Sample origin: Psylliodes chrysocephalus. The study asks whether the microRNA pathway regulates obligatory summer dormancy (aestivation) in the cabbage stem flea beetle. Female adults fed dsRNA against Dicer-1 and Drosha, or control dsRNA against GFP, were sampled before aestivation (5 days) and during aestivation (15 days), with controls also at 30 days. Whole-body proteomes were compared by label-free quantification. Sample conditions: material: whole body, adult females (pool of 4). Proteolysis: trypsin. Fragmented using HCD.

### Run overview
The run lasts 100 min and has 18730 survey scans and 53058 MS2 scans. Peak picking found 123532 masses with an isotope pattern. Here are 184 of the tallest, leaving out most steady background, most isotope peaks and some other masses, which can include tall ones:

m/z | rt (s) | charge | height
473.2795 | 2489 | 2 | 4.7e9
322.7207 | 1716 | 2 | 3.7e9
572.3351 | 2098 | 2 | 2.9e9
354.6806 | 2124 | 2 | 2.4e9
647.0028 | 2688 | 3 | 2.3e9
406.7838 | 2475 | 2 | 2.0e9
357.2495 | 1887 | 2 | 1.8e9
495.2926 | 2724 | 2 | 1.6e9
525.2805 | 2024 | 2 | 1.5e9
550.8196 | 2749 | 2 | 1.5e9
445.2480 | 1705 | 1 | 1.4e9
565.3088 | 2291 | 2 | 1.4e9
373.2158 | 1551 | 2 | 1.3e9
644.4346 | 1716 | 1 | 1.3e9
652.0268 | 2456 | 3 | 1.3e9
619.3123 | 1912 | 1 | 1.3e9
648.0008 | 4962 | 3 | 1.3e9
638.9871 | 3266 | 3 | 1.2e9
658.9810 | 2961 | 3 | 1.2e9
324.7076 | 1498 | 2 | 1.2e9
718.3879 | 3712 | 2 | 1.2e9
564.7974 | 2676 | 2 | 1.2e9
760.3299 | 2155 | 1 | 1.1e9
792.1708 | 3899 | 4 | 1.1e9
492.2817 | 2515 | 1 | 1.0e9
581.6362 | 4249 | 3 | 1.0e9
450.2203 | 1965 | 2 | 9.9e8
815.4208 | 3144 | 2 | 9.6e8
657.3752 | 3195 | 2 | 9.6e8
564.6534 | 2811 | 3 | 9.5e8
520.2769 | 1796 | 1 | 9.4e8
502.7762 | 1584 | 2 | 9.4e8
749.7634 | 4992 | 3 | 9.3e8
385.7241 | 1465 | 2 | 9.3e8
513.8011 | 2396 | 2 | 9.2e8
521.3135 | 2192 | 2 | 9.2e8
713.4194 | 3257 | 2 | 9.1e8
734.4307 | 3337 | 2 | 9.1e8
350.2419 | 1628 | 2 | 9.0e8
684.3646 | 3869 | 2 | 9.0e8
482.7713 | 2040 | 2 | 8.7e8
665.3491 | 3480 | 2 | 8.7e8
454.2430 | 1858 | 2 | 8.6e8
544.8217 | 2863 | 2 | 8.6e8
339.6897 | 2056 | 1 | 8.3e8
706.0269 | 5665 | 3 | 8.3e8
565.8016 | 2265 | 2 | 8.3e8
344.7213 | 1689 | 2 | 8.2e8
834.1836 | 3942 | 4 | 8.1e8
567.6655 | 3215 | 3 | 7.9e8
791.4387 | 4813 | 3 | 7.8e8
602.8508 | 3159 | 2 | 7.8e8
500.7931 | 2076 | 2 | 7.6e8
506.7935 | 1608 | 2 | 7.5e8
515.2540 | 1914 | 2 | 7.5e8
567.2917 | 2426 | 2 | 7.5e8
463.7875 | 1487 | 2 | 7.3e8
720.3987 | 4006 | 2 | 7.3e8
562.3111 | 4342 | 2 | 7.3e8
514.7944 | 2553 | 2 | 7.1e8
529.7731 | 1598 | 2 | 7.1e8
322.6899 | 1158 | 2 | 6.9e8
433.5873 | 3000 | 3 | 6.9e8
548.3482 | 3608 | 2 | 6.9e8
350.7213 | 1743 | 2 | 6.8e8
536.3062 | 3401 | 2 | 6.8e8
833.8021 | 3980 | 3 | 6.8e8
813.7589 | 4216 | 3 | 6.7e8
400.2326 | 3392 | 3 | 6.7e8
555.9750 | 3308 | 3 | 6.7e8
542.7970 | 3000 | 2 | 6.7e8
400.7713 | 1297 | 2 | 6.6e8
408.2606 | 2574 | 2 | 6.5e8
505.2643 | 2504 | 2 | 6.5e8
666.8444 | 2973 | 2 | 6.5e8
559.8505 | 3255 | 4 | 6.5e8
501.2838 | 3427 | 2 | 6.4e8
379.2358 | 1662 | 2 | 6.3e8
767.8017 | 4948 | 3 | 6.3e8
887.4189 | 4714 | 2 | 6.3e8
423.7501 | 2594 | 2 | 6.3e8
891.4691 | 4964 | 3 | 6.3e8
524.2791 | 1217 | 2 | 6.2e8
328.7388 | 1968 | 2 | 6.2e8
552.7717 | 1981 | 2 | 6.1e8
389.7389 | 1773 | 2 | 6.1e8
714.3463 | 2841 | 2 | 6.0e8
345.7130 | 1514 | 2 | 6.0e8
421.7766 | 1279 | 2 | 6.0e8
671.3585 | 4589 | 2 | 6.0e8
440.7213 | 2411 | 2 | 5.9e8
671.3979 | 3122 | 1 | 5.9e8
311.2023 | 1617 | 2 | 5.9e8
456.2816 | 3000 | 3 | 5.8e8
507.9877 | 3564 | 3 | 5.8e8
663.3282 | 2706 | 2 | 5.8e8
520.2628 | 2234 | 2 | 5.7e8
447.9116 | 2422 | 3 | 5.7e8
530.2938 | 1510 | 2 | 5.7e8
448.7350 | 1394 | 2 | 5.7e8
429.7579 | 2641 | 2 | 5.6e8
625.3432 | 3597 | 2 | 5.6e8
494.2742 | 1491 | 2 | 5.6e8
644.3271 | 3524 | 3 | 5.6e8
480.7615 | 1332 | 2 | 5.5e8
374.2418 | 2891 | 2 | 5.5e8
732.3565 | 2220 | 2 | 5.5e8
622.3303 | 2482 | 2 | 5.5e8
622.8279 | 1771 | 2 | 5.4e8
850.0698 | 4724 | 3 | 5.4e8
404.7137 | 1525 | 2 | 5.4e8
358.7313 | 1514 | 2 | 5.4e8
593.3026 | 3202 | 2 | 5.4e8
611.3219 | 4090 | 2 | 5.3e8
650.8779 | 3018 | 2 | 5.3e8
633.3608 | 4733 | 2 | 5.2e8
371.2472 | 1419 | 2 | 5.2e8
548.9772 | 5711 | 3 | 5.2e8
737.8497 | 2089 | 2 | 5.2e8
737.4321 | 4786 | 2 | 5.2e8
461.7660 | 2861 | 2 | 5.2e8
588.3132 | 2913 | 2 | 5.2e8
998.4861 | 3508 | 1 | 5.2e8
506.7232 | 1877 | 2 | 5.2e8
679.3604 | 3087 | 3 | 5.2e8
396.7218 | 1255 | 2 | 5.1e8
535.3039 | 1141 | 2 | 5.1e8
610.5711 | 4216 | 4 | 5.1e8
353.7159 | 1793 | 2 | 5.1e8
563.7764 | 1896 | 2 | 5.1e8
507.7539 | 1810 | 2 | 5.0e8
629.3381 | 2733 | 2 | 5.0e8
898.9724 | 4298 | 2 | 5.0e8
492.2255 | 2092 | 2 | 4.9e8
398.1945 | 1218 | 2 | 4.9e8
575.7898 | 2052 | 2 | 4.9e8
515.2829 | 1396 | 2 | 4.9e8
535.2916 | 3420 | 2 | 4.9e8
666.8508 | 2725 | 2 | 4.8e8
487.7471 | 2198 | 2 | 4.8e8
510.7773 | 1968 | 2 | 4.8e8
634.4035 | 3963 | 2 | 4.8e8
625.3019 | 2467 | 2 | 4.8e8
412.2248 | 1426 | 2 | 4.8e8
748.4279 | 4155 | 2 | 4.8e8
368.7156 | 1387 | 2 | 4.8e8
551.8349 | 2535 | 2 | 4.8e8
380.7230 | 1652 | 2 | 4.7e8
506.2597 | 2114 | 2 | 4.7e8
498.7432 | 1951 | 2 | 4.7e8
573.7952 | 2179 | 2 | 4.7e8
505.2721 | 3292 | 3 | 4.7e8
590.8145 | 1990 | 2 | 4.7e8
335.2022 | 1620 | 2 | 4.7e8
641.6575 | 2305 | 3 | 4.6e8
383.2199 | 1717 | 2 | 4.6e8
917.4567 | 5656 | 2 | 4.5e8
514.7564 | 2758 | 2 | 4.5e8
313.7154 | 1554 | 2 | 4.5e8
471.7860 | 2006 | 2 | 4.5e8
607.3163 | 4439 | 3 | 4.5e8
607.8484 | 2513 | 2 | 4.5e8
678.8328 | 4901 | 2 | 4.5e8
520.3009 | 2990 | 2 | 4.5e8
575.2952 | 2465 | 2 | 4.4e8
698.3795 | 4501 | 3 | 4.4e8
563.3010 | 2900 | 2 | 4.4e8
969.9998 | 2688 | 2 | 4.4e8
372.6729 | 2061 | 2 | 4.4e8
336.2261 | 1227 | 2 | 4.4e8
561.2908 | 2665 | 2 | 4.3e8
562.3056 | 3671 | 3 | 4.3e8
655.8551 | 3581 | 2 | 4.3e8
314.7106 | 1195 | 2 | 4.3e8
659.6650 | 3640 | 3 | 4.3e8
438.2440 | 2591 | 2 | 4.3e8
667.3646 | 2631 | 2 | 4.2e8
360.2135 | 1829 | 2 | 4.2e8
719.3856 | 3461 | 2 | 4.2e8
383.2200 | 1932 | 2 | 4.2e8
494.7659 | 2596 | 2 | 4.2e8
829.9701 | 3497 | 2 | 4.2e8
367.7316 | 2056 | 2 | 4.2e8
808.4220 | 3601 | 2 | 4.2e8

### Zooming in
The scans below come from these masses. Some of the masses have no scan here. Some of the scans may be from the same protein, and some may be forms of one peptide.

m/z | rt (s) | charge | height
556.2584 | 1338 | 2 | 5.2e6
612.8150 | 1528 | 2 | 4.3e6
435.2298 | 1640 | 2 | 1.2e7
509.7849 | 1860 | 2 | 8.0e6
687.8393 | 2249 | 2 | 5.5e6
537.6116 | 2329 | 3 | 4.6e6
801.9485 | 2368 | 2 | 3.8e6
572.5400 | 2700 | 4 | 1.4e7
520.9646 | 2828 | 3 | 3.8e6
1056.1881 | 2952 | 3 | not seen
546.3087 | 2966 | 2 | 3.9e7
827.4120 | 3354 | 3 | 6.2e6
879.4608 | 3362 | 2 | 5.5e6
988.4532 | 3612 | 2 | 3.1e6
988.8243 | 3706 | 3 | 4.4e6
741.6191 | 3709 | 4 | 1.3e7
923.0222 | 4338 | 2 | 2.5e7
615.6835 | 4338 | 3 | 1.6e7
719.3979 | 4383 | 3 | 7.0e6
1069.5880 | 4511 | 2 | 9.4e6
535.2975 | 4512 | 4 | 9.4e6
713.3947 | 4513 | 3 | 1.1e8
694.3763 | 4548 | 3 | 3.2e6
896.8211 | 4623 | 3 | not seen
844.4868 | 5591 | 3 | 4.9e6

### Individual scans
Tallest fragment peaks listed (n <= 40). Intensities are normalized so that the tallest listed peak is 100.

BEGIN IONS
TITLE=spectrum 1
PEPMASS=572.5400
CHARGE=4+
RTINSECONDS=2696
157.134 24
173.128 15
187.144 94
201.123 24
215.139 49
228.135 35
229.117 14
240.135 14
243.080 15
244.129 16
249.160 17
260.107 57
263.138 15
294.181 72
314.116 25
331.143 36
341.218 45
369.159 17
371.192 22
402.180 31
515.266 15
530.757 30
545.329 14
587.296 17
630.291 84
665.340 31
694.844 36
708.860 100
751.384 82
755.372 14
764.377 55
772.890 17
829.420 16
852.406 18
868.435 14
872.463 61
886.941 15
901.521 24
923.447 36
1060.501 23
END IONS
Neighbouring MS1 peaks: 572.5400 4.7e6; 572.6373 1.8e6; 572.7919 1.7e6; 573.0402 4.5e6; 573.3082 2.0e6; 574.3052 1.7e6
Leading candidate: MQAALDLQSGVLHAADEKDFK, 99%
Protein: PCI domain-containing protein (PSYICH_LOCUS15263, A0A9P0DBS7)
Fragment ions: 201.12 [int LD-CO], 229.12 [int LD], 243.08 [b2-NH3], 244.13 [int KD], 260.11 [b2], 294.18 [y2], 314.12 [b3-NH3], 331.14 [b3], 371.19 [int AALD], 402.18 [b4], 515.27 [b5], 530.76 [y9++], 587.30 [y10++], 630.29 [b6], 665.34 [y12++], 708.86 [y13++], 764.38 [y14-NH3++], 772.89 [y14++], 829.42 [y15++], 852.41 [y7], 886.94 [y16++], 923.45 [y8], 1060.50 [y9]

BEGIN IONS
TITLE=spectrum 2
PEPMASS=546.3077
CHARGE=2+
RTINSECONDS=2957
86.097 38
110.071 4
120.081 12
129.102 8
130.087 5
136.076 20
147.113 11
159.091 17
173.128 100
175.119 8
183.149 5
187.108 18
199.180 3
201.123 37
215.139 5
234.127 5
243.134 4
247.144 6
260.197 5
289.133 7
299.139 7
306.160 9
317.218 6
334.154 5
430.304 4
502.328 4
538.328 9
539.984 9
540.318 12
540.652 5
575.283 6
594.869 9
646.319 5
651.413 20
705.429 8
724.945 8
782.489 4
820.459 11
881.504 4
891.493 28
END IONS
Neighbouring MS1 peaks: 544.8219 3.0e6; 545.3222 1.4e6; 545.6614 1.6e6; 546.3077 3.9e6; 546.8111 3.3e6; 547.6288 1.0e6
Leading candidate: SLADFQLAVK, 99%
Protein: PCI domain-containing protein (PSYICH_LOCUS15263, A0A9P0DBS7)
Fragment ions: 86.10 [L/I immonium], 120.08 [F immonium], 129.10 [y1-H2O], 130.09 [y1-NH3], 147.11 [y1], 173.13 [a2], 201.12 [b2], 317.22 [y3], 430.30 [y4], 705.43 [y6], 820.46 [y7], 891.49 [y8]

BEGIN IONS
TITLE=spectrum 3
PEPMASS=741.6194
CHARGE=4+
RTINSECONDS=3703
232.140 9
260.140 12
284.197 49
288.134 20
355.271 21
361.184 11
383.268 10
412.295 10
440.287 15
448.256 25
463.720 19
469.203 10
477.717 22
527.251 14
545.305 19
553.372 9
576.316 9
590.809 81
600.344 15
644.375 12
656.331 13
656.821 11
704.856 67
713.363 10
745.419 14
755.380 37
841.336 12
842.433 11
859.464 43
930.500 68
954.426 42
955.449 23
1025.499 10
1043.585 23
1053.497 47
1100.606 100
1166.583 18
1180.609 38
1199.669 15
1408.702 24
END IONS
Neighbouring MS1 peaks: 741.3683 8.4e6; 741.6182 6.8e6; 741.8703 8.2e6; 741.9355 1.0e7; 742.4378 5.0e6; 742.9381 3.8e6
Leading candidate: GEGDRPDNLVITWTPMPQIEHGAPGFK selected as M+1, 90%
Protein: Neuroglian (PSYICH_LOCUS4251, A0A9P0G7T6)
Fragment ions: 260.14 [int TW-CO], 288.13 [int TW], 440.29 [int NLVI], 448.26 [y4], 469.20 [b9-NH3++], 477.72 [b9++], 527.25 [b10++], 576.32 [y6], 590.81 [y11++], 656.33 [y12++], 704.86 [y13++], 755.38 [y14++], 841.34 [b8], 954.43 [b9], 1025.50 [a10], 1053.50 [b10], 1166.58 [b11], 1180.61 [y11], 1408.70 [y13]

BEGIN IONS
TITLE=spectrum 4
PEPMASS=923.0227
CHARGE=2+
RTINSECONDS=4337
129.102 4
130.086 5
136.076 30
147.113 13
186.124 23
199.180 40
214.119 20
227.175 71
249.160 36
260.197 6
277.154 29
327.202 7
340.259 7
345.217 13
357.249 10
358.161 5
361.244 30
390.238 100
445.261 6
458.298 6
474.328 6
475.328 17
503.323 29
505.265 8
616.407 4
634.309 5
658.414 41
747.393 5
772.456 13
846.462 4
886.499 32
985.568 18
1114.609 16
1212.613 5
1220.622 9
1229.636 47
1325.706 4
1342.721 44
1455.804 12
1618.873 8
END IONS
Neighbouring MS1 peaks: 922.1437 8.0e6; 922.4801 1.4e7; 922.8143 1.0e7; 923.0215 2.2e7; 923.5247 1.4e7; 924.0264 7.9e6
Leading candidate: LIYILDEVNNPSITIK, 99%
Protein: Cytochrome c oxidase subunit 2 (cox2, A0A3G1GS59)
Fragment ions: 129.10 [y1-H2O], 130.09 [y1-NH3], 136.08 [Y immonium], 147.11 [y1], 186.12 [int VN-CO], 199.18 [a2], 214.12 [int VN], 227.18 [b2], 249.16 [int IY-CO], 260.20 [y2], 277.15 [int IY], 358.16 [int LDE], 361.24 [y3], 390.24 [b3], 474.33 [y4], 475.33 [a4], 503.32 [b4], 505.27 [int YILD], 616.41 [b5], 658.41 [y6], 772.46 [y7], 886.50 [y8], 985.57 [y9], 1114.61 [y10], 1212.61 [y11-NH3], 1229.64 [y11], 1325.71 [y12-NH3], 1342.72 [y12], 1455.80 [y13], 1618.87 [y14]

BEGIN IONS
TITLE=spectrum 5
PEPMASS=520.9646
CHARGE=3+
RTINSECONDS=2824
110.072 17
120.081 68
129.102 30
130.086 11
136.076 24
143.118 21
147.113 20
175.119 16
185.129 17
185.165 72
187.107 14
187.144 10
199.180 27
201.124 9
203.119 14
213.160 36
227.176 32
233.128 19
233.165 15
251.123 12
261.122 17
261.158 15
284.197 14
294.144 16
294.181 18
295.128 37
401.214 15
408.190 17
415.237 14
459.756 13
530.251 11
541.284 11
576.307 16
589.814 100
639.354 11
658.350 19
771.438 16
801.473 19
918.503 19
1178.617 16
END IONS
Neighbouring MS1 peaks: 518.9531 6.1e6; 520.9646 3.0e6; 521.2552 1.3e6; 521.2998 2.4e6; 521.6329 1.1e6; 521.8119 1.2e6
Leading candidate: VLAVPYFIKEPER, 99%
Protein: Neuroglian (PSYICH_LOCUS4251, A0A9P0G7T6)
Fragment ions: 120.08 [F immonium], 136.08 [Y immonium], 175.12 [y1], 185.13 [int LA], 185.17 [a2], 213.16 [b2], 233.13 [int PY-CO], 233.17 [int FI-CO], 261.12 [int PY], 261.16 [int FI], 284.20 [b3], 401.21 [y3], 408.19 [int PYF], 459.76 [y7++], 530.25 [y4], 541.28 [y8++], 589.81 [y9++], 639.35 [y10++], 658.35 [y5], 771.44 [y6], 918.50 [y7], 1178.62 [y9]

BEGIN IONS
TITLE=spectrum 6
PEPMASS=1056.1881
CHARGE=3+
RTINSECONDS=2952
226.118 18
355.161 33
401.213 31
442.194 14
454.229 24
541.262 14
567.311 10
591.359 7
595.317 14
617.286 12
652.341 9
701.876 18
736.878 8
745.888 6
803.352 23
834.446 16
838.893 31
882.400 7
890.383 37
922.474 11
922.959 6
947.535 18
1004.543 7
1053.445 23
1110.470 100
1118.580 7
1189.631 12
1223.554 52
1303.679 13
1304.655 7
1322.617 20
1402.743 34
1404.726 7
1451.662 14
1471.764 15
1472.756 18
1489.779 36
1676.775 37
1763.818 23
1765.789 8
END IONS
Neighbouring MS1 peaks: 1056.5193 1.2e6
Leading candidate: IVVHAANELGNANVSPQEVIGYSGESEPER selected as M+1, 99%
Protein: Neuroglian (PSYICH_LOCUS4251, A0A9P0G7T6)
Fragment ions: 226.12 [int PQ], 355.16 [int PQE], 401.21 [y3], 442.19 [int SPQE], 454.23 [int PQEV], 567.31 [int PQEVI], 591.36 [b6], 595.32 [b12++], 617.29 [y5], 652.34 [b13++], 701.88 [b14++], 736.88 [b15-NH3++], 803.35 [y7], 834.45 [b8], 838.89 [y15++], 882.40 [y16++], 890.38 [y8], 922.47 [b18++], 947.54 [b9], 1004.54 [b10], 1053.45 [y9], 1110.47 [y10], 1118.58 [b11], 1189.63 [b12], 1223.55 [y11], 1303.68 [b13], 1322.62 [y12], 1402.74 [b14], 1451.66 [y13], 1471.76 [b15-H2O], 1472.76 [b15-NH3], 1489.78 [b15], 1676.78 [y15], 1763.82 [y16]

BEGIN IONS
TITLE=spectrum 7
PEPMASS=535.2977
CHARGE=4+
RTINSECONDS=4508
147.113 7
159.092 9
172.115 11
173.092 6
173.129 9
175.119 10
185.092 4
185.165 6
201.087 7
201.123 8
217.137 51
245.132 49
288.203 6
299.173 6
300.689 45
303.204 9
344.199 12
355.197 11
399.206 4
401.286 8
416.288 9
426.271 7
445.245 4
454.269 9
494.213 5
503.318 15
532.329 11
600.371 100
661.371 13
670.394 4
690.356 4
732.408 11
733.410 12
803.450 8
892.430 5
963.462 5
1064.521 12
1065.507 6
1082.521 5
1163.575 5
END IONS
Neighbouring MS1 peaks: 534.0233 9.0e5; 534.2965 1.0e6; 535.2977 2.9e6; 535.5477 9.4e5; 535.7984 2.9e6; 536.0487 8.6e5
Leading candidate: MLVTAADVIHSWTIPSLGVK, 90%
Protein: Cytochrome c oxidase subunit 2 (cox2, A0A3G1GS59)
Fragment ions: 147.11 [y1], 159.09 [W immonium], 173.09 [int TA], 173.13 [int VT-CO], 185.09 [int PS], 201.12 [int VT], 217.14 [a2], 245.13 [b2], 300.69 [y6++], 303.20 [y3], 344.20 [b3], 355.20 [int PSLG], 416.29 [y4], 445.25 [b4], 454.27 [int PSLGV], 503.32 [y5], 600.37 [y6]
Likely also present: QVLVSAAEAAEMILR, 3+, precursor 534.30. Ions: 175.12 [y1], 288.20 [y2], 401.29 [y3], 532.33 [y4], 661.37 [y5], 732.41 [y6]

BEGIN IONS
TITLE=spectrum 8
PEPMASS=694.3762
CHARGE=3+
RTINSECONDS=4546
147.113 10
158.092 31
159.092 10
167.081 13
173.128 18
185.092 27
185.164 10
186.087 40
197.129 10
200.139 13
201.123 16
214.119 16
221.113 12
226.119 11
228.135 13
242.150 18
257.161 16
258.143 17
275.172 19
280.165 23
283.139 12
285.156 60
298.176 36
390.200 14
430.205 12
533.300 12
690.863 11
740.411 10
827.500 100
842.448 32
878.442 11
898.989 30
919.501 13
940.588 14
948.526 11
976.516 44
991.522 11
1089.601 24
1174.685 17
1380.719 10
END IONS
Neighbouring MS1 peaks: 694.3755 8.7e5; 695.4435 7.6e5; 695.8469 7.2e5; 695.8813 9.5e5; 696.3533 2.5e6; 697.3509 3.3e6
Leading candidate: NAVLGFVFNKLNNFIDQK, 99%
Protein: Uncharacterized protein (PSYICH_LOCUS4746, A0A9P0CPG2)
Fragment ions: 147.11 [y1], 158.09 [a2], 186.09 [b2], 200.14 [int LN-CO], 228.14 [int LN], 257.16 [a3], 258.14 [y2-NH3], 275.17 [y2], 285.16 [b3], 390.20 [y3], 690.86 [y11++], 740.41 [y12++], 842.45 [y14++], 878.44 [y7], 898.99 [y15++], 948.53 [y16++], 991.52 [y8], 1380.72 [y11]

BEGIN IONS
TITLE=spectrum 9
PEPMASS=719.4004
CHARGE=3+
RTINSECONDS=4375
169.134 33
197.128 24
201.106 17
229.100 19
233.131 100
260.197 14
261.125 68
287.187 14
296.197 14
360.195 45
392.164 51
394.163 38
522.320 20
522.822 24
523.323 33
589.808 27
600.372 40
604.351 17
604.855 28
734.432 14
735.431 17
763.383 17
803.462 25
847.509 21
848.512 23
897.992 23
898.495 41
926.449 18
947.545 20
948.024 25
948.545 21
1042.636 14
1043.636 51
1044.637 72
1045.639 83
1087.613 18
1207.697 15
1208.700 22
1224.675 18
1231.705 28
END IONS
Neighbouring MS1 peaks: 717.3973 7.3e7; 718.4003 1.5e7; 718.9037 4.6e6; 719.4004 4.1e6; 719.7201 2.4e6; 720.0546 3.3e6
Leading candidate: M(+15.99)LVTAADVIHSWTIPSLGVK selected as M+2, 75%; or something unlisted, 25%
Protein: Cytochrome c oxidase subunit 2 (cox2, A0A3G1GS59), if the peptide is right
Fragment ions: 197.13 [b2-CH4SO], 233.13 [a2], 261.13 [b2], 296.20 [b3-CH4SO], 360.20 [b3], 600.37 [y6], 897.99 [y17++], 898.50 [y17++ M+1], 1087.61 [y10], 1224.68 [y11]

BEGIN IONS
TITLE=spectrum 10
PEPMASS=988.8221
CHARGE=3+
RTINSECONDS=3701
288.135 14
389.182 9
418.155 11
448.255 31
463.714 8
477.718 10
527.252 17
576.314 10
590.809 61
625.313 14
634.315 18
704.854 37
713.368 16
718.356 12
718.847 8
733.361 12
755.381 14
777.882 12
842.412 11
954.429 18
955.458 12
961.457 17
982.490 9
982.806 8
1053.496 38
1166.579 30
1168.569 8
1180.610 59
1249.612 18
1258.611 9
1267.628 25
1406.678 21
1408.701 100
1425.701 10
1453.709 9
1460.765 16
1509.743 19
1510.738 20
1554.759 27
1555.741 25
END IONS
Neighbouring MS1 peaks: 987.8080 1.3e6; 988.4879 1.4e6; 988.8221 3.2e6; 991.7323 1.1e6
Leading candidate: GEGDRPDNLVITWTPMPQIEHGAPGFK selected as M+2, 90%
Protein: Neuroglian (PSYICH_LOCUS4251, A0A9P0G7T6)
Fragment ions: 288.14 [int TW], 389.18 [int TWT], 448.26 [y4], 477.72 [b9++], 527.25 [b10++], 576.31 [y6], 590.81 [y11++], 625.31 [b12-H2O++], 634.32 [b12++], 704.85 [y13++], 713.37 [y7], 718.36 [b13-H2O++], 718.85 [b13-NH3++], 755.38 [y14++], 777.88 [b14++], 842.41 [y8], 954.43 [b9], 982.49 [precursor-NH3+++], 1053.50 [b10], 1166.58 [b11], 1180.61 [y11], 1249.61 [b12-H2O], 1267.63 [b12], 1408.70 [y13], 1453.71 [b13], 1509.74 [y14], 1510.74 [y14 M+1], 1554.76 [b14]

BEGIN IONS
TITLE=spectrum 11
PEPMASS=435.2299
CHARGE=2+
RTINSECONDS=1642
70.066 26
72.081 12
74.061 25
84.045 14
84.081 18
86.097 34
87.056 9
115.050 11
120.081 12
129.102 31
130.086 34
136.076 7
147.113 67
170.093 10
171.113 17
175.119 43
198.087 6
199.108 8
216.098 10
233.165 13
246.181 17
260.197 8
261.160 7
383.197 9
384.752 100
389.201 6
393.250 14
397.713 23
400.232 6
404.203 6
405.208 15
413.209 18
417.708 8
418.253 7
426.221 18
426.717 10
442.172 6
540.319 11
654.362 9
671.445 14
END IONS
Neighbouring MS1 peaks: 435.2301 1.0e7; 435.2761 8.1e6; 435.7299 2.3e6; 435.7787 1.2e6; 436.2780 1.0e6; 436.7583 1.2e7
Leading candidate: GGTNFFVK, 99%
Protein: Neuroglian (PSYICH_LOCUS4251, A0A9P0G7T6)
Fragment ions: 72.08 [V immonium], 74.06 [T immonium], 84.08 [K-NH3 immonium], 87.06 [a2], 115.05 [b2], 120.08 [F immonium], 129.10 [y1-H2O], 130.09 [y1-NH3], 147.11 [y1], 198.09 [b3-H2O], 216.10 [b3], 246.18 [y2], 393.25 [y3], 397.71 [y7-H2O++], 426.22 [precursor-H2O++], 426.72 [precursor-NH3++], 540.32 [y4], 654.36 [y5]

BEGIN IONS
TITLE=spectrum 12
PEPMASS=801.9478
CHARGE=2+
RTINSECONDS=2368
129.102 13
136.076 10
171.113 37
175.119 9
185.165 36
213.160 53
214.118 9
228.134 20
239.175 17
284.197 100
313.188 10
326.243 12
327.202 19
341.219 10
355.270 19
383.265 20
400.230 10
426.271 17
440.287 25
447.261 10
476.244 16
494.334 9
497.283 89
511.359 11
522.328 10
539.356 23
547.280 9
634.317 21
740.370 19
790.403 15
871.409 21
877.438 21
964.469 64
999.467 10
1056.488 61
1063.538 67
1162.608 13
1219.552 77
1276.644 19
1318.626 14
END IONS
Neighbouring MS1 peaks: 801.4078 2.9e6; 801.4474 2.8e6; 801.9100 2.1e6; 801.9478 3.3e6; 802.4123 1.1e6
Leading candidate: VLLNVVSSGVSASQNK selected as M+1, 99%
Protein: Neuroglian (PSYICH_LOCUS4251, A0A9P0G7T6)
Fragment ions: 129.10 [y1-H2O], 185.17 [a2], 213.16 [b2], 313.19 [int NVV], 326.24 [b3], 327.20 [int LNV], 341.22 [int LLN], 426.27 [int LNVV], 440.29 [b4], 476.24 [y4], 511.36 [a5], 522.33 [b5-NH3], 539.36 [b5], 547.28 [y5], 634.32 [y6], 790.40 [y8], 877.44 [y9], 964.47 [y10], 1063.54 [y11], 1162.61 [y12], 1276.64 [y13]

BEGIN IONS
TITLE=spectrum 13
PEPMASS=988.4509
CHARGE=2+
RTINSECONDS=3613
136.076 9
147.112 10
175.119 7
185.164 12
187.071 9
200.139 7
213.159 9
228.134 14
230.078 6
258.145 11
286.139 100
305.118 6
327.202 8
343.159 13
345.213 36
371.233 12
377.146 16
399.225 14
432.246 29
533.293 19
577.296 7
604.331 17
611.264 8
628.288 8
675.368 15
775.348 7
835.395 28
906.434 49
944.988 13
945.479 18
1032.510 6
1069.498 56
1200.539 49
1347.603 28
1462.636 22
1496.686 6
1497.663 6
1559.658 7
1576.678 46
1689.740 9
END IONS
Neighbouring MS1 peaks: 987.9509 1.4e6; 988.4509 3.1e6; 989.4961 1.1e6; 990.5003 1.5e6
Leading candidate: ADVINDFMYAC(+57.02)AATSPTK selected as M+1, 99%
Protein: Neuroglian (PSYICH_LOCUS4251, A0A9P0G7T6)
Fragment ions: 136.08 [Y immonium], 147.11 [y1], 185.16 [int VI-CO], 187.07 [b2], 200.14 [int IN-CO], 213.16 [int VI], 228.13 [int IN], 230.08 [int ND], 258.15 [a3], 286.14 [b3], 327.20 [y3-H2O], 343.16 [int IND], 345.21 [y3], 377.15 [int NDF], 399.23 [b4], 432.25 [y4], 533.29 [y5], 604.33 [y6], 611.26 [b6-NH3], 628.29 [b6], 675.37 [y7], 835.40 [y8], 906.43 [y9], 1069.50 [y10], 1200.54 [y11], 1347.60 [y12], 1462.64 [y13], 1559.66 [y14-NH3], 1576.68 [y14], 1689.74 [y15]

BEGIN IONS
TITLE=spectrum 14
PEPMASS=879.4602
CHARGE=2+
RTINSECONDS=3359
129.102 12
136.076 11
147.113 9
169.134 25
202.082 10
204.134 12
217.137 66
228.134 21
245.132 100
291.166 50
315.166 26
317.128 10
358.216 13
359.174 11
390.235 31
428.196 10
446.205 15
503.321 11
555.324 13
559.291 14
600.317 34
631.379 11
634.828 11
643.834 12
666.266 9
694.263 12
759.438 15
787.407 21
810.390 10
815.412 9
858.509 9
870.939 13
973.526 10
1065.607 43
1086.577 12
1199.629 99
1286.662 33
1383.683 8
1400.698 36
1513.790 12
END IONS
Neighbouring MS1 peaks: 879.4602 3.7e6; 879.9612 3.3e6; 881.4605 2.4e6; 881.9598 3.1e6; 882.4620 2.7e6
Leading candidate: IMINSPEDVQQIVSGK, 99%
Protein: PCI domain-containing protein (PSYICH_LOCUS15263, A0A9P0DBS7)
Fragment ions: 129.10 [y1-H2O], 147.11 [y1], 202.08 [int NS], 204.13 [y2], 217.14 [a2], 228.13 [int IN], 245.13 [b2], 291.17 [y3], 315.17 [int INS], 358.22 [b3], 359.17 [int MIN], 390.24 [y4], 446.21 [int MINS], 503.32 [y5], 559.29 [b5], 600.32 [y11++], 631.38 [y6], 634.83 [y12-H2O++], 643.83 [y12++], 759.44 [y7], 858.51 [y8], 870.94 [precursor-NH3++], 973.53 [y9], 1199.63 [y11], 1286.66 [y12], 1383.68 [y13-NH3], 1400.70 [y13], 1513.79 [y14]

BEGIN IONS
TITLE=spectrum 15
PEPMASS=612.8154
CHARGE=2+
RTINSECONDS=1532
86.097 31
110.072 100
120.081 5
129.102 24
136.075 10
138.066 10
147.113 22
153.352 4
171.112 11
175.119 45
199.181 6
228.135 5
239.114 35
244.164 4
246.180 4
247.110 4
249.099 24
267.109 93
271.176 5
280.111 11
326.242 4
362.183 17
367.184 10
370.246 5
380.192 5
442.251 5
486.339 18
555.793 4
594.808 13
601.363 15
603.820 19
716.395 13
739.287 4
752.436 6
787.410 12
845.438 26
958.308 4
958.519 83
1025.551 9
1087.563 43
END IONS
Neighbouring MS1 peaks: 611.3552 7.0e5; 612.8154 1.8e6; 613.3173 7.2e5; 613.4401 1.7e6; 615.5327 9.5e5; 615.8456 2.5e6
Leading candidate: HELEDDVIVR, 99%
Protein: PCI domain-containing protein (PSYICH_LOCUS15263, A0A9P0DBS7)
Fragment ions: 86.10 [L/I immonium], 110.07 [H immonium], 175.12 [y1], 239.11 [a2], 249.10 [b2-H2O], 267.11 [b2], 362.18 [b3-H2O], 370.25 [y3-NH3], 380.19 [b3], 486.34 [y4], 601.36 [y5], 716.40 [y6], 739.29 [b6], 845.44 [y7], 958.52 [y8], 1087.56 [y9]

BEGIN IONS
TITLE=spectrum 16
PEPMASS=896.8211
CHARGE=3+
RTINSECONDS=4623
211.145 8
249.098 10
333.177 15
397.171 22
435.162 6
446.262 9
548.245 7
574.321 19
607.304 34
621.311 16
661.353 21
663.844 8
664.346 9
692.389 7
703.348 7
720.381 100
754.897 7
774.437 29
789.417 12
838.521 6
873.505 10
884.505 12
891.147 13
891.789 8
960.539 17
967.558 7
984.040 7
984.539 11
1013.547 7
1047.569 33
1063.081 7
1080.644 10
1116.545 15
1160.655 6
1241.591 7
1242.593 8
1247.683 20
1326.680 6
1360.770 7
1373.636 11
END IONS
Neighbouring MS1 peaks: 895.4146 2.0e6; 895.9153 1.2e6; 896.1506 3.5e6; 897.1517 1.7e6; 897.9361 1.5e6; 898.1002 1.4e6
Leading candidate: NAAHNIVPPSDPIISLSSVISGAIGEK selected as M+2, 99%
Protein: Uncharacterized protein (PSYICH_LOCUS4746, A0A9P0CPG2)
Fragment ions: 211.15 [int PI], 333.18 [y3], 397.17 [int PPSD], 446.26 [y4], 574.32 [y6], 607.30 [b12++], 621.31 [b6], 661.35 [y7], 663.84 [b13++], 664.35 [b13++ M+1], 692.39 [a7], 703.35 [b7-NH3], 720.38 [b7], 754.90 [b15-H2O++], 774.44 [y8], 873.51 [y9], 960.54 [y10], 984.04 [y20++], 984.54 [y20++ M+1], 1013.55 [b20++], 1047.57 [y11], 1116.55 [b11], 1160.66 [y12], 1247.68 [y13], 1326.68 [b13], 1360.77 [y14]

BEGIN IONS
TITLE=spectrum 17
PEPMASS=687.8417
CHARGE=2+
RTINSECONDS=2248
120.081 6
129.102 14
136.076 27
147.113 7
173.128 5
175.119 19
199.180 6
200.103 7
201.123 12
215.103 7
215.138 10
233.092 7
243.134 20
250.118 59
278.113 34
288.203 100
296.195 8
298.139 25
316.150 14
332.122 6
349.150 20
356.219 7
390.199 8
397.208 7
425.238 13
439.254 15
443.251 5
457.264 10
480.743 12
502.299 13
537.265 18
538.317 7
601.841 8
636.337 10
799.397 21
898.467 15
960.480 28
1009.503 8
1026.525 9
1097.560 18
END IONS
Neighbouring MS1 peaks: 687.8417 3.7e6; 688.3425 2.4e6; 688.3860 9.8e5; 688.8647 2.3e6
Leading candidate: NYAQVYVFNEK, 99%
Protein: Neuroglian (PSYICH_LOCUS4251, A0A9P0G7T6)
Fragment ions: 120.08 [F immonium], 129.10 [y1-H2O], 136.08 [Y immonium], 147.11 [y1], 200.10 [int AQ], 250.12 [a2], 278.11 [b2], 332.12 [b3-NH3], 349.15 [b3], 390.20 [y3], 537.27 [y4], 636.34 [y5], 799.40 [y6], 898.47 [y7], 1009.50 [y8-NH3], 1026.53 [y8], 1097.56 [y9]

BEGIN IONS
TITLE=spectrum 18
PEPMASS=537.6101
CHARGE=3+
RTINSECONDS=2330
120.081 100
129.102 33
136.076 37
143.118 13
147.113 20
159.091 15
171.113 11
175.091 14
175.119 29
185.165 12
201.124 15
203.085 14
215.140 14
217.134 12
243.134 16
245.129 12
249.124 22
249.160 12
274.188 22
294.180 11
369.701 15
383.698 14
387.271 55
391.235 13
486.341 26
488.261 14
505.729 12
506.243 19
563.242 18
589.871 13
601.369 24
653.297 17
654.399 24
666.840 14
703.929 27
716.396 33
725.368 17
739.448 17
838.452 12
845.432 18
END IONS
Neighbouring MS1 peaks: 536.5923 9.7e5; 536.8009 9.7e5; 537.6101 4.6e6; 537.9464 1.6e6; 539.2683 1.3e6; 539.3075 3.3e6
Against scan 15, the neutral mass is about 386.19 Da heavier. The peaks in common include scan 15's y1, y4, y5, y6 and y7. Moved by the same mass: that scan's b2 to 653.30 (b5 here).
Leading candidate: (-17.03)-QFKHELEDDVIVR, 99%
Protein: PCI domain-containing protein (PSYICH_LOCUS15263, A0A9P0DBS7)
Fragment ions: 120.08 [F immonium], 175.12 [y1], 215.14 [int EL-CO], 243.13 [int EL], 274.19 [y2], 383.70 [b6++], 387.27 [y3], 486.34 [y4], 505.73 [b8++], 506.24 [b4-H2O], 563.24 [b9++], 601.37 [y5], 653.30 [b5], 716.40 [y6], 845.43 [y7]

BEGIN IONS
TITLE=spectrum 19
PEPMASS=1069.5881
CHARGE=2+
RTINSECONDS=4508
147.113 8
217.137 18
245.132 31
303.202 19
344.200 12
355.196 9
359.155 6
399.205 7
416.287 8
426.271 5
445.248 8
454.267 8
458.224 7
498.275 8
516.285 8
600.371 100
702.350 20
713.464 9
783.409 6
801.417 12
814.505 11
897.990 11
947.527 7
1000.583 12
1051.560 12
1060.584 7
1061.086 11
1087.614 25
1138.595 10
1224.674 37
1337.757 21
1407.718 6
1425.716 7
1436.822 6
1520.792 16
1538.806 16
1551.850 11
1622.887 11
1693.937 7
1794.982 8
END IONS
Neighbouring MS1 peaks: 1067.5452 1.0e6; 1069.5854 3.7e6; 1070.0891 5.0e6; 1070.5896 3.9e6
The same neutral mass as scan 7, at another charge and at about the same time. Recurring here: that scan's b2, b3, b4, y1, y3, y4 and y6.
Leading candidate: MLVTAADVIHSWTIPSLGVK, 99%
Protein: Cytochrome c oxidase subunit 2 (cox2, A0A3G1GS59)
Fragment ions: 147.11 [y1], 217.14 [a2], 245.13 [b2], 303.20 [y3], 344.20 [b3], 355.20 [int PSLG], 359.16 [int TAAD], 416.29 [y4], 445.25 [b4], 454.27 [int PSLGV], 498.28 [b5-H2O], 516.29 [b5], 600.37 [y6], 702.35 [b7], 783.41 [b8-H2O], 801.42 [b8], 814.51 [y8], 897.99 [y17++], 947.53 [y18++], 1000.58 [y9], 1051.56 [b10], 1060.58 [precursor-H2O++], 1061.09 [precursor-H2O++ M+1], 1087.61 [y10], 1138.60 [b11], 1224.67 [y11], 1337.76 [y12], 1407.72 [b13-H2O], 1425.72 [b13], 1436.82 [y13], 1520.79 [b14-H2O], 1538.81 [b14], 1551.85 [y14], 1622.89 [y15], 1693.94 [y16], 1794.98 [y17]

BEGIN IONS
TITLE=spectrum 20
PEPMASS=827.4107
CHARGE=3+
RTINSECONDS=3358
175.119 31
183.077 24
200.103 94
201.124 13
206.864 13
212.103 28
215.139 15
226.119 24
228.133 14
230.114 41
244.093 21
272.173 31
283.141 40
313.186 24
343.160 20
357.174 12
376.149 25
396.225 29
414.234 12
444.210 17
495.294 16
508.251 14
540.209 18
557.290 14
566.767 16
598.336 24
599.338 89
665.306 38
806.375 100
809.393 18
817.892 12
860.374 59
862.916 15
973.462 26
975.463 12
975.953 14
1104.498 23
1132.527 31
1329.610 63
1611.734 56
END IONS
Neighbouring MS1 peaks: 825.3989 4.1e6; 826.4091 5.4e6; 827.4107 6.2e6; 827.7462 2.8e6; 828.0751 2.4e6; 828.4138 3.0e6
Leading candidate: AQLTVQDIPNAPQMLGMEC(+57.02)HVK, 90%
Protein: Neuroglian (PSYICH_LOCUS4251, A0A9P0G7T6)
Fragment ions: 183.08 [b2-NH3], 200.10 [b2], 201.12 [int TV], 212.10 [int PN], 215.14 [int LT], 226.12 [int PQ], 228.13 [int VQ], 244.09 [int QD], 283.14 [int PNA], 313.19 [b3], 343.16 [int VQD], 357.17 [int QDI], 396.23 [b4-H2O], 414.23 [b4], 444.21 [int TVQD], 495.29 [b5-H2O], 508.25 [int PNAPQ], 665.31 [y11++], 806.38 [y14++], 860.37 [y7], 862.92 [y15++], 973.46 [y8], 975.46 [y17-H2O++], 975.95 [y17-NH3++], 1104.50 [y9], 1329.61 [y11], 1611.73 [y14]

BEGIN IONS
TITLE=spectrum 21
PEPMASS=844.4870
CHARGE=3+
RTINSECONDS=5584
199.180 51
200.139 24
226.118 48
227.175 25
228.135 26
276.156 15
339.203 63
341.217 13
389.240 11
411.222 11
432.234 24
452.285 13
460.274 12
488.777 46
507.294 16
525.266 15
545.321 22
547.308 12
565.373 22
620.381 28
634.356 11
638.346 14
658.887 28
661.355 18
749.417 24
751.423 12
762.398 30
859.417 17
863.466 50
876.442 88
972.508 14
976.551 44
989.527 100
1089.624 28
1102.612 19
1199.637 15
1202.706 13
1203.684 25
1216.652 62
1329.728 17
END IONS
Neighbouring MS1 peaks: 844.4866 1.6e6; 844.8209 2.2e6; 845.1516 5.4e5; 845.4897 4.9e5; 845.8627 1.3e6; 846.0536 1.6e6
Leading candidate: LIPQLPALENLLNILNTNSAIEK, 99%
Protein: Ras-related GTP-binding protein C (PSYICH_LOCUS13598, A0A9P0GF08)
Fragment ions: 199.18 [a2], 200.14 [int NL-CO], 226.12 [int PQ], 227.18 [b2], 228.14 [int NL], 276.16 [y2], 339.20 [int IPQ], 341.22 [int NLL], 389.24 [y3], 411.22 [int PALE], 452.29 [b4], 460.27 [y4], 507.29 [int PQLPA], 525.27 [int PALEN], 547.31 [y5], 565.37 [b5], 638.35 [int PALENL], 661.36 [y6], 762.40 [y7], 859.42 [y8-NH3], 876.44 [y8], 972.51 [y9-NH3], 989.53 [y9], 1089.62 [b10], 1102.61 [y10], 1199.64 [y11-NH3], 1202.71 [b11], 1216.65 [y11], 1329.73 [y12]

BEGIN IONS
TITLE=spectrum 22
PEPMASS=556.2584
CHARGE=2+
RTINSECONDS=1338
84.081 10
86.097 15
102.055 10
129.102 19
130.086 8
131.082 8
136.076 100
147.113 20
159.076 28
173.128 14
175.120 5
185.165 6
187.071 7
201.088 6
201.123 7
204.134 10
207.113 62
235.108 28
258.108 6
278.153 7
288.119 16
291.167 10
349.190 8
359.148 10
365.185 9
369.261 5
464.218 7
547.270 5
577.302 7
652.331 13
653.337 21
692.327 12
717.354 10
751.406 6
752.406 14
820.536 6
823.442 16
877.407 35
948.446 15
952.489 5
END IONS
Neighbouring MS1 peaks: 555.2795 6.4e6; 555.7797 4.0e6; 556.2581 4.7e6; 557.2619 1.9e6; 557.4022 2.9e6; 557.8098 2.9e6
Leading candidate: YAGQDIDAMK, 99%
Protein: PCI domain-containing protein (PSYICH_LOCUS15263, A0A9P0DBS7)
Fragment ions: 84.08 [K-NH3 immonium], 86.10 [L/I immonium], 129.10 [y1-H2O], 130.09 [y1-NH3], 136.08 [Y immonium], 147.11 [y1], 187.07 [int DA], 207.11 [a2], 235.11 [b2], 278.15 [y2], 349.19 [y3], 464.22 [y4], 577.30 [y5], 692.33 [y6], 877.41 [y8], 948.45 [y9]
Likely also present: TGEAVSSISMK, 2+, precursor 555.28. Ions: 159.08 [b2], 288.12 [b3], 365.19 [y3], 652.33 [y6], 751.41 [y7]

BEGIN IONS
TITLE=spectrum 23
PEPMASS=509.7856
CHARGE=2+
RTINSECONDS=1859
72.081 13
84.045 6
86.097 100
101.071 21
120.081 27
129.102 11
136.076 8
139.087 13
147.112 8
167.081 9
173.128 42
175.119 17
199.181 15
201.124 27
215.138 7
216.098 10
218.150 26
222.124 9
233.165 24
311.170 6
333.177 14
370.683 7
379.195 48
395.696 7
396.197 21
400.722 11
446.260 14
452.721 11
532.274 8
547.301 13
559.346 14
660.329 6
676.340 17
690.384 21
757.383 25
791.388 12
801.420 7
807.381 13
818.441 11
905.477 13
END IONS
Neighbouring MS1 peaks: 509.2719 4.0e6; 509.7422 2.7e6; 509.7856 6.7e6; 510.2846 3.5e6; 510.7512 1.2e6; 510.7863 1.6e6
Leading candidate: LSQMILDAK, 99%
Protein: PCI domain-containing protein (PSYICH_LOCUS15263, A0A9P0DBS7)
Fragment ions: 84.05 [Q-NH3 immonium], 86.10 [L/I immonium], 101.07 [Q immonium], 129.10 [y1-H2O], 147.11 [y1], 173.13 [a2], 201.12 [b2], 216.10 [int SQ], 218.15 [y2], 311.17 [b3-H2O], 333.18 [y3], 400.72 [y7-H2O++], 446.26 [y4], 559.35 [y5], 690.38 [y6], 801.42 [b7], 818.44 [y7], 905.48 [y8]

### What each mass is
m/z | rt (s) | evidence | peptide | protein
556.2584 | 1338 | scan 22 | YAGQDIDAMK | PCI domain-containing protein (A0A9P0DBS7)
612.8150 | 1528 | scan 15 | HELEDDVIVR | PCI domain-containing protein (A0A9P0DBS7)
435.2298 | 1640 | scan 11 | GGTNFFVK | Neuroglian (A0A9P0G7T6)
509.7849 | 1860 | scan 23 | LSQMILDAK | PCI domain-containing protein (A0A9P0DBS7)
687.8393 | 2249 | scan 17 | NYAQVYVFNEK | Neuroglian (A0A9P0G7T6)
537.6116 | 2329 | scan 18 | (-17.03)-QFKHELEDDVIVR | PCI domain-containing protein (A0A9P0DBS7)
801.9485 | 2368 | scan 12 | VLLNVVSSGVSASQNK selected as M+1 | Neuroglian (A0A9P0G7T6)
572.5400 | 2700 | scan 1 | MQAALDLQSGVLHAADEKDFK | PCI domain-containing protein (A0A9P0DBS7)
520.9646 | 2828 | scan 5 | VLAVPYFIKEPER | Neuroglian (A0A9P0G7T6)
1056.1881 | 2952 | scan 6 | IVVHAANELGNANVSPQEVIGYSGESEPER selected as M+1 | Neuroglian (A0A9P0G7T6)
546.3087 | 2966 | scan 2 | SLADFQLAVK | PCI domain-containing protein (A0A9P0DBS7)
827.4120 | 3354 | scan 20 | AQLTVQDIPNAPQMLGMEC(+57.02)HVK | Neuroglian (A0A9P0G7T6)
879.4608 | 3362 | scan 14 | IMINSPEDVQQIVSGK | PCI domain-containing protein (A0A9P0DBS7)
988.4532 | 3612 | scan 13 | ADVINDFMYAC(+57.02)AATSPTK selected as M+1 | Neuroglian (A0A9P0G7T6)
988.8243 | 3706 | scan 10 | GEGDRPDNLVITWTPMPQIEHGAPGFK selected as M+2 | Neuroglian (A0A9P0G7T6)
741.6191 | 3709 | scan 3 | GEGDRPDNLVITWTPMPQIEHGAPGFK selected as M+1 | Neuroglian (A0A9P0G7T6)
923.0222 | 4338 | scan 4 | LIYILDEVNNPSITIK | cox2
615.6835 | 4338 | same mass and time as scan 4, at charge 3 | LIYILDEVNNPSITIK | cox2
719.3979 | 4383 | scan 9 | M(+15.99)LVTAADVIHSWTIPSLGVK selected as M+2 (uncertain) | cox2, if the peptide is right
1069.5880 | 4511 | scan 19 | MLVTAADVIHSWTIPSLGVK | cox2
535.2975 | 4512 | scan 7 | MLVTAADVIHSWTIPSLGVK | cox2
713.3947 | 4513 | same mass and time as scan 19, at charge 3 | MLVTAADVIHSWTIPSLGVK | cox2
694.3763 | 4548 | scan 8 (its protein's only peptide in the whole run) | NAVLGFVFNKLNNFIDQK | Uncharacterized protein (A0A9P0CPG2) (rests on one peptide)
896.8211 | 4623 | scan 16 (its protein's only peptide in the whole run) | NAAHNIVPPSDPIISLSSVISGAIGEK selected as M+2 | Uncharacterized protein (A0A9P0CPG2) (rests on one peptide)
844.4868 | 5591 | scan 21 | LIPQLPALENLLNILNTNSAIEK | Ras-related GTP-binding protein C (A0A9P0GF08)

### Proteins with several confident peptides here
- Scans 1, 2, 14, 15, 18, 22 and 23: 7 peptides of PCI domain-containing protein (PSYICH_LOCUS15263, A0A9P0DBS7). These scans cover residues 197-217, 250-265, 270-279, 289-311 and 356-364 of its 413 residues.
- Scans 3, 5, 6, 10, 11, 12, 13, 17 and 20: 8 peptides of Neuroglian (PSYICH_LOCUS4251, A0A9P0G7T6). These scans cover residues 198-215, 224-239, 331-343, 603-624, 717-743, 783-812, 882-892 and 1045-1052 of its 1248 residues.
- Scans 4, 7 and 19: 2 peptides of Cytochrome c oxidase subunit 2 (cox2, A0A3G1GS59). These scans cover residues 76-91 and 145-164 of its 222 residues. Scan 9 may belong here too.
- Scans 8 and 16: 2 peptides of Uncharacterized protein (PSYICH_LOCUS4746, A0A9P0CPG2). These scans cover residues 64-81 and 96-122 of its 179 residues.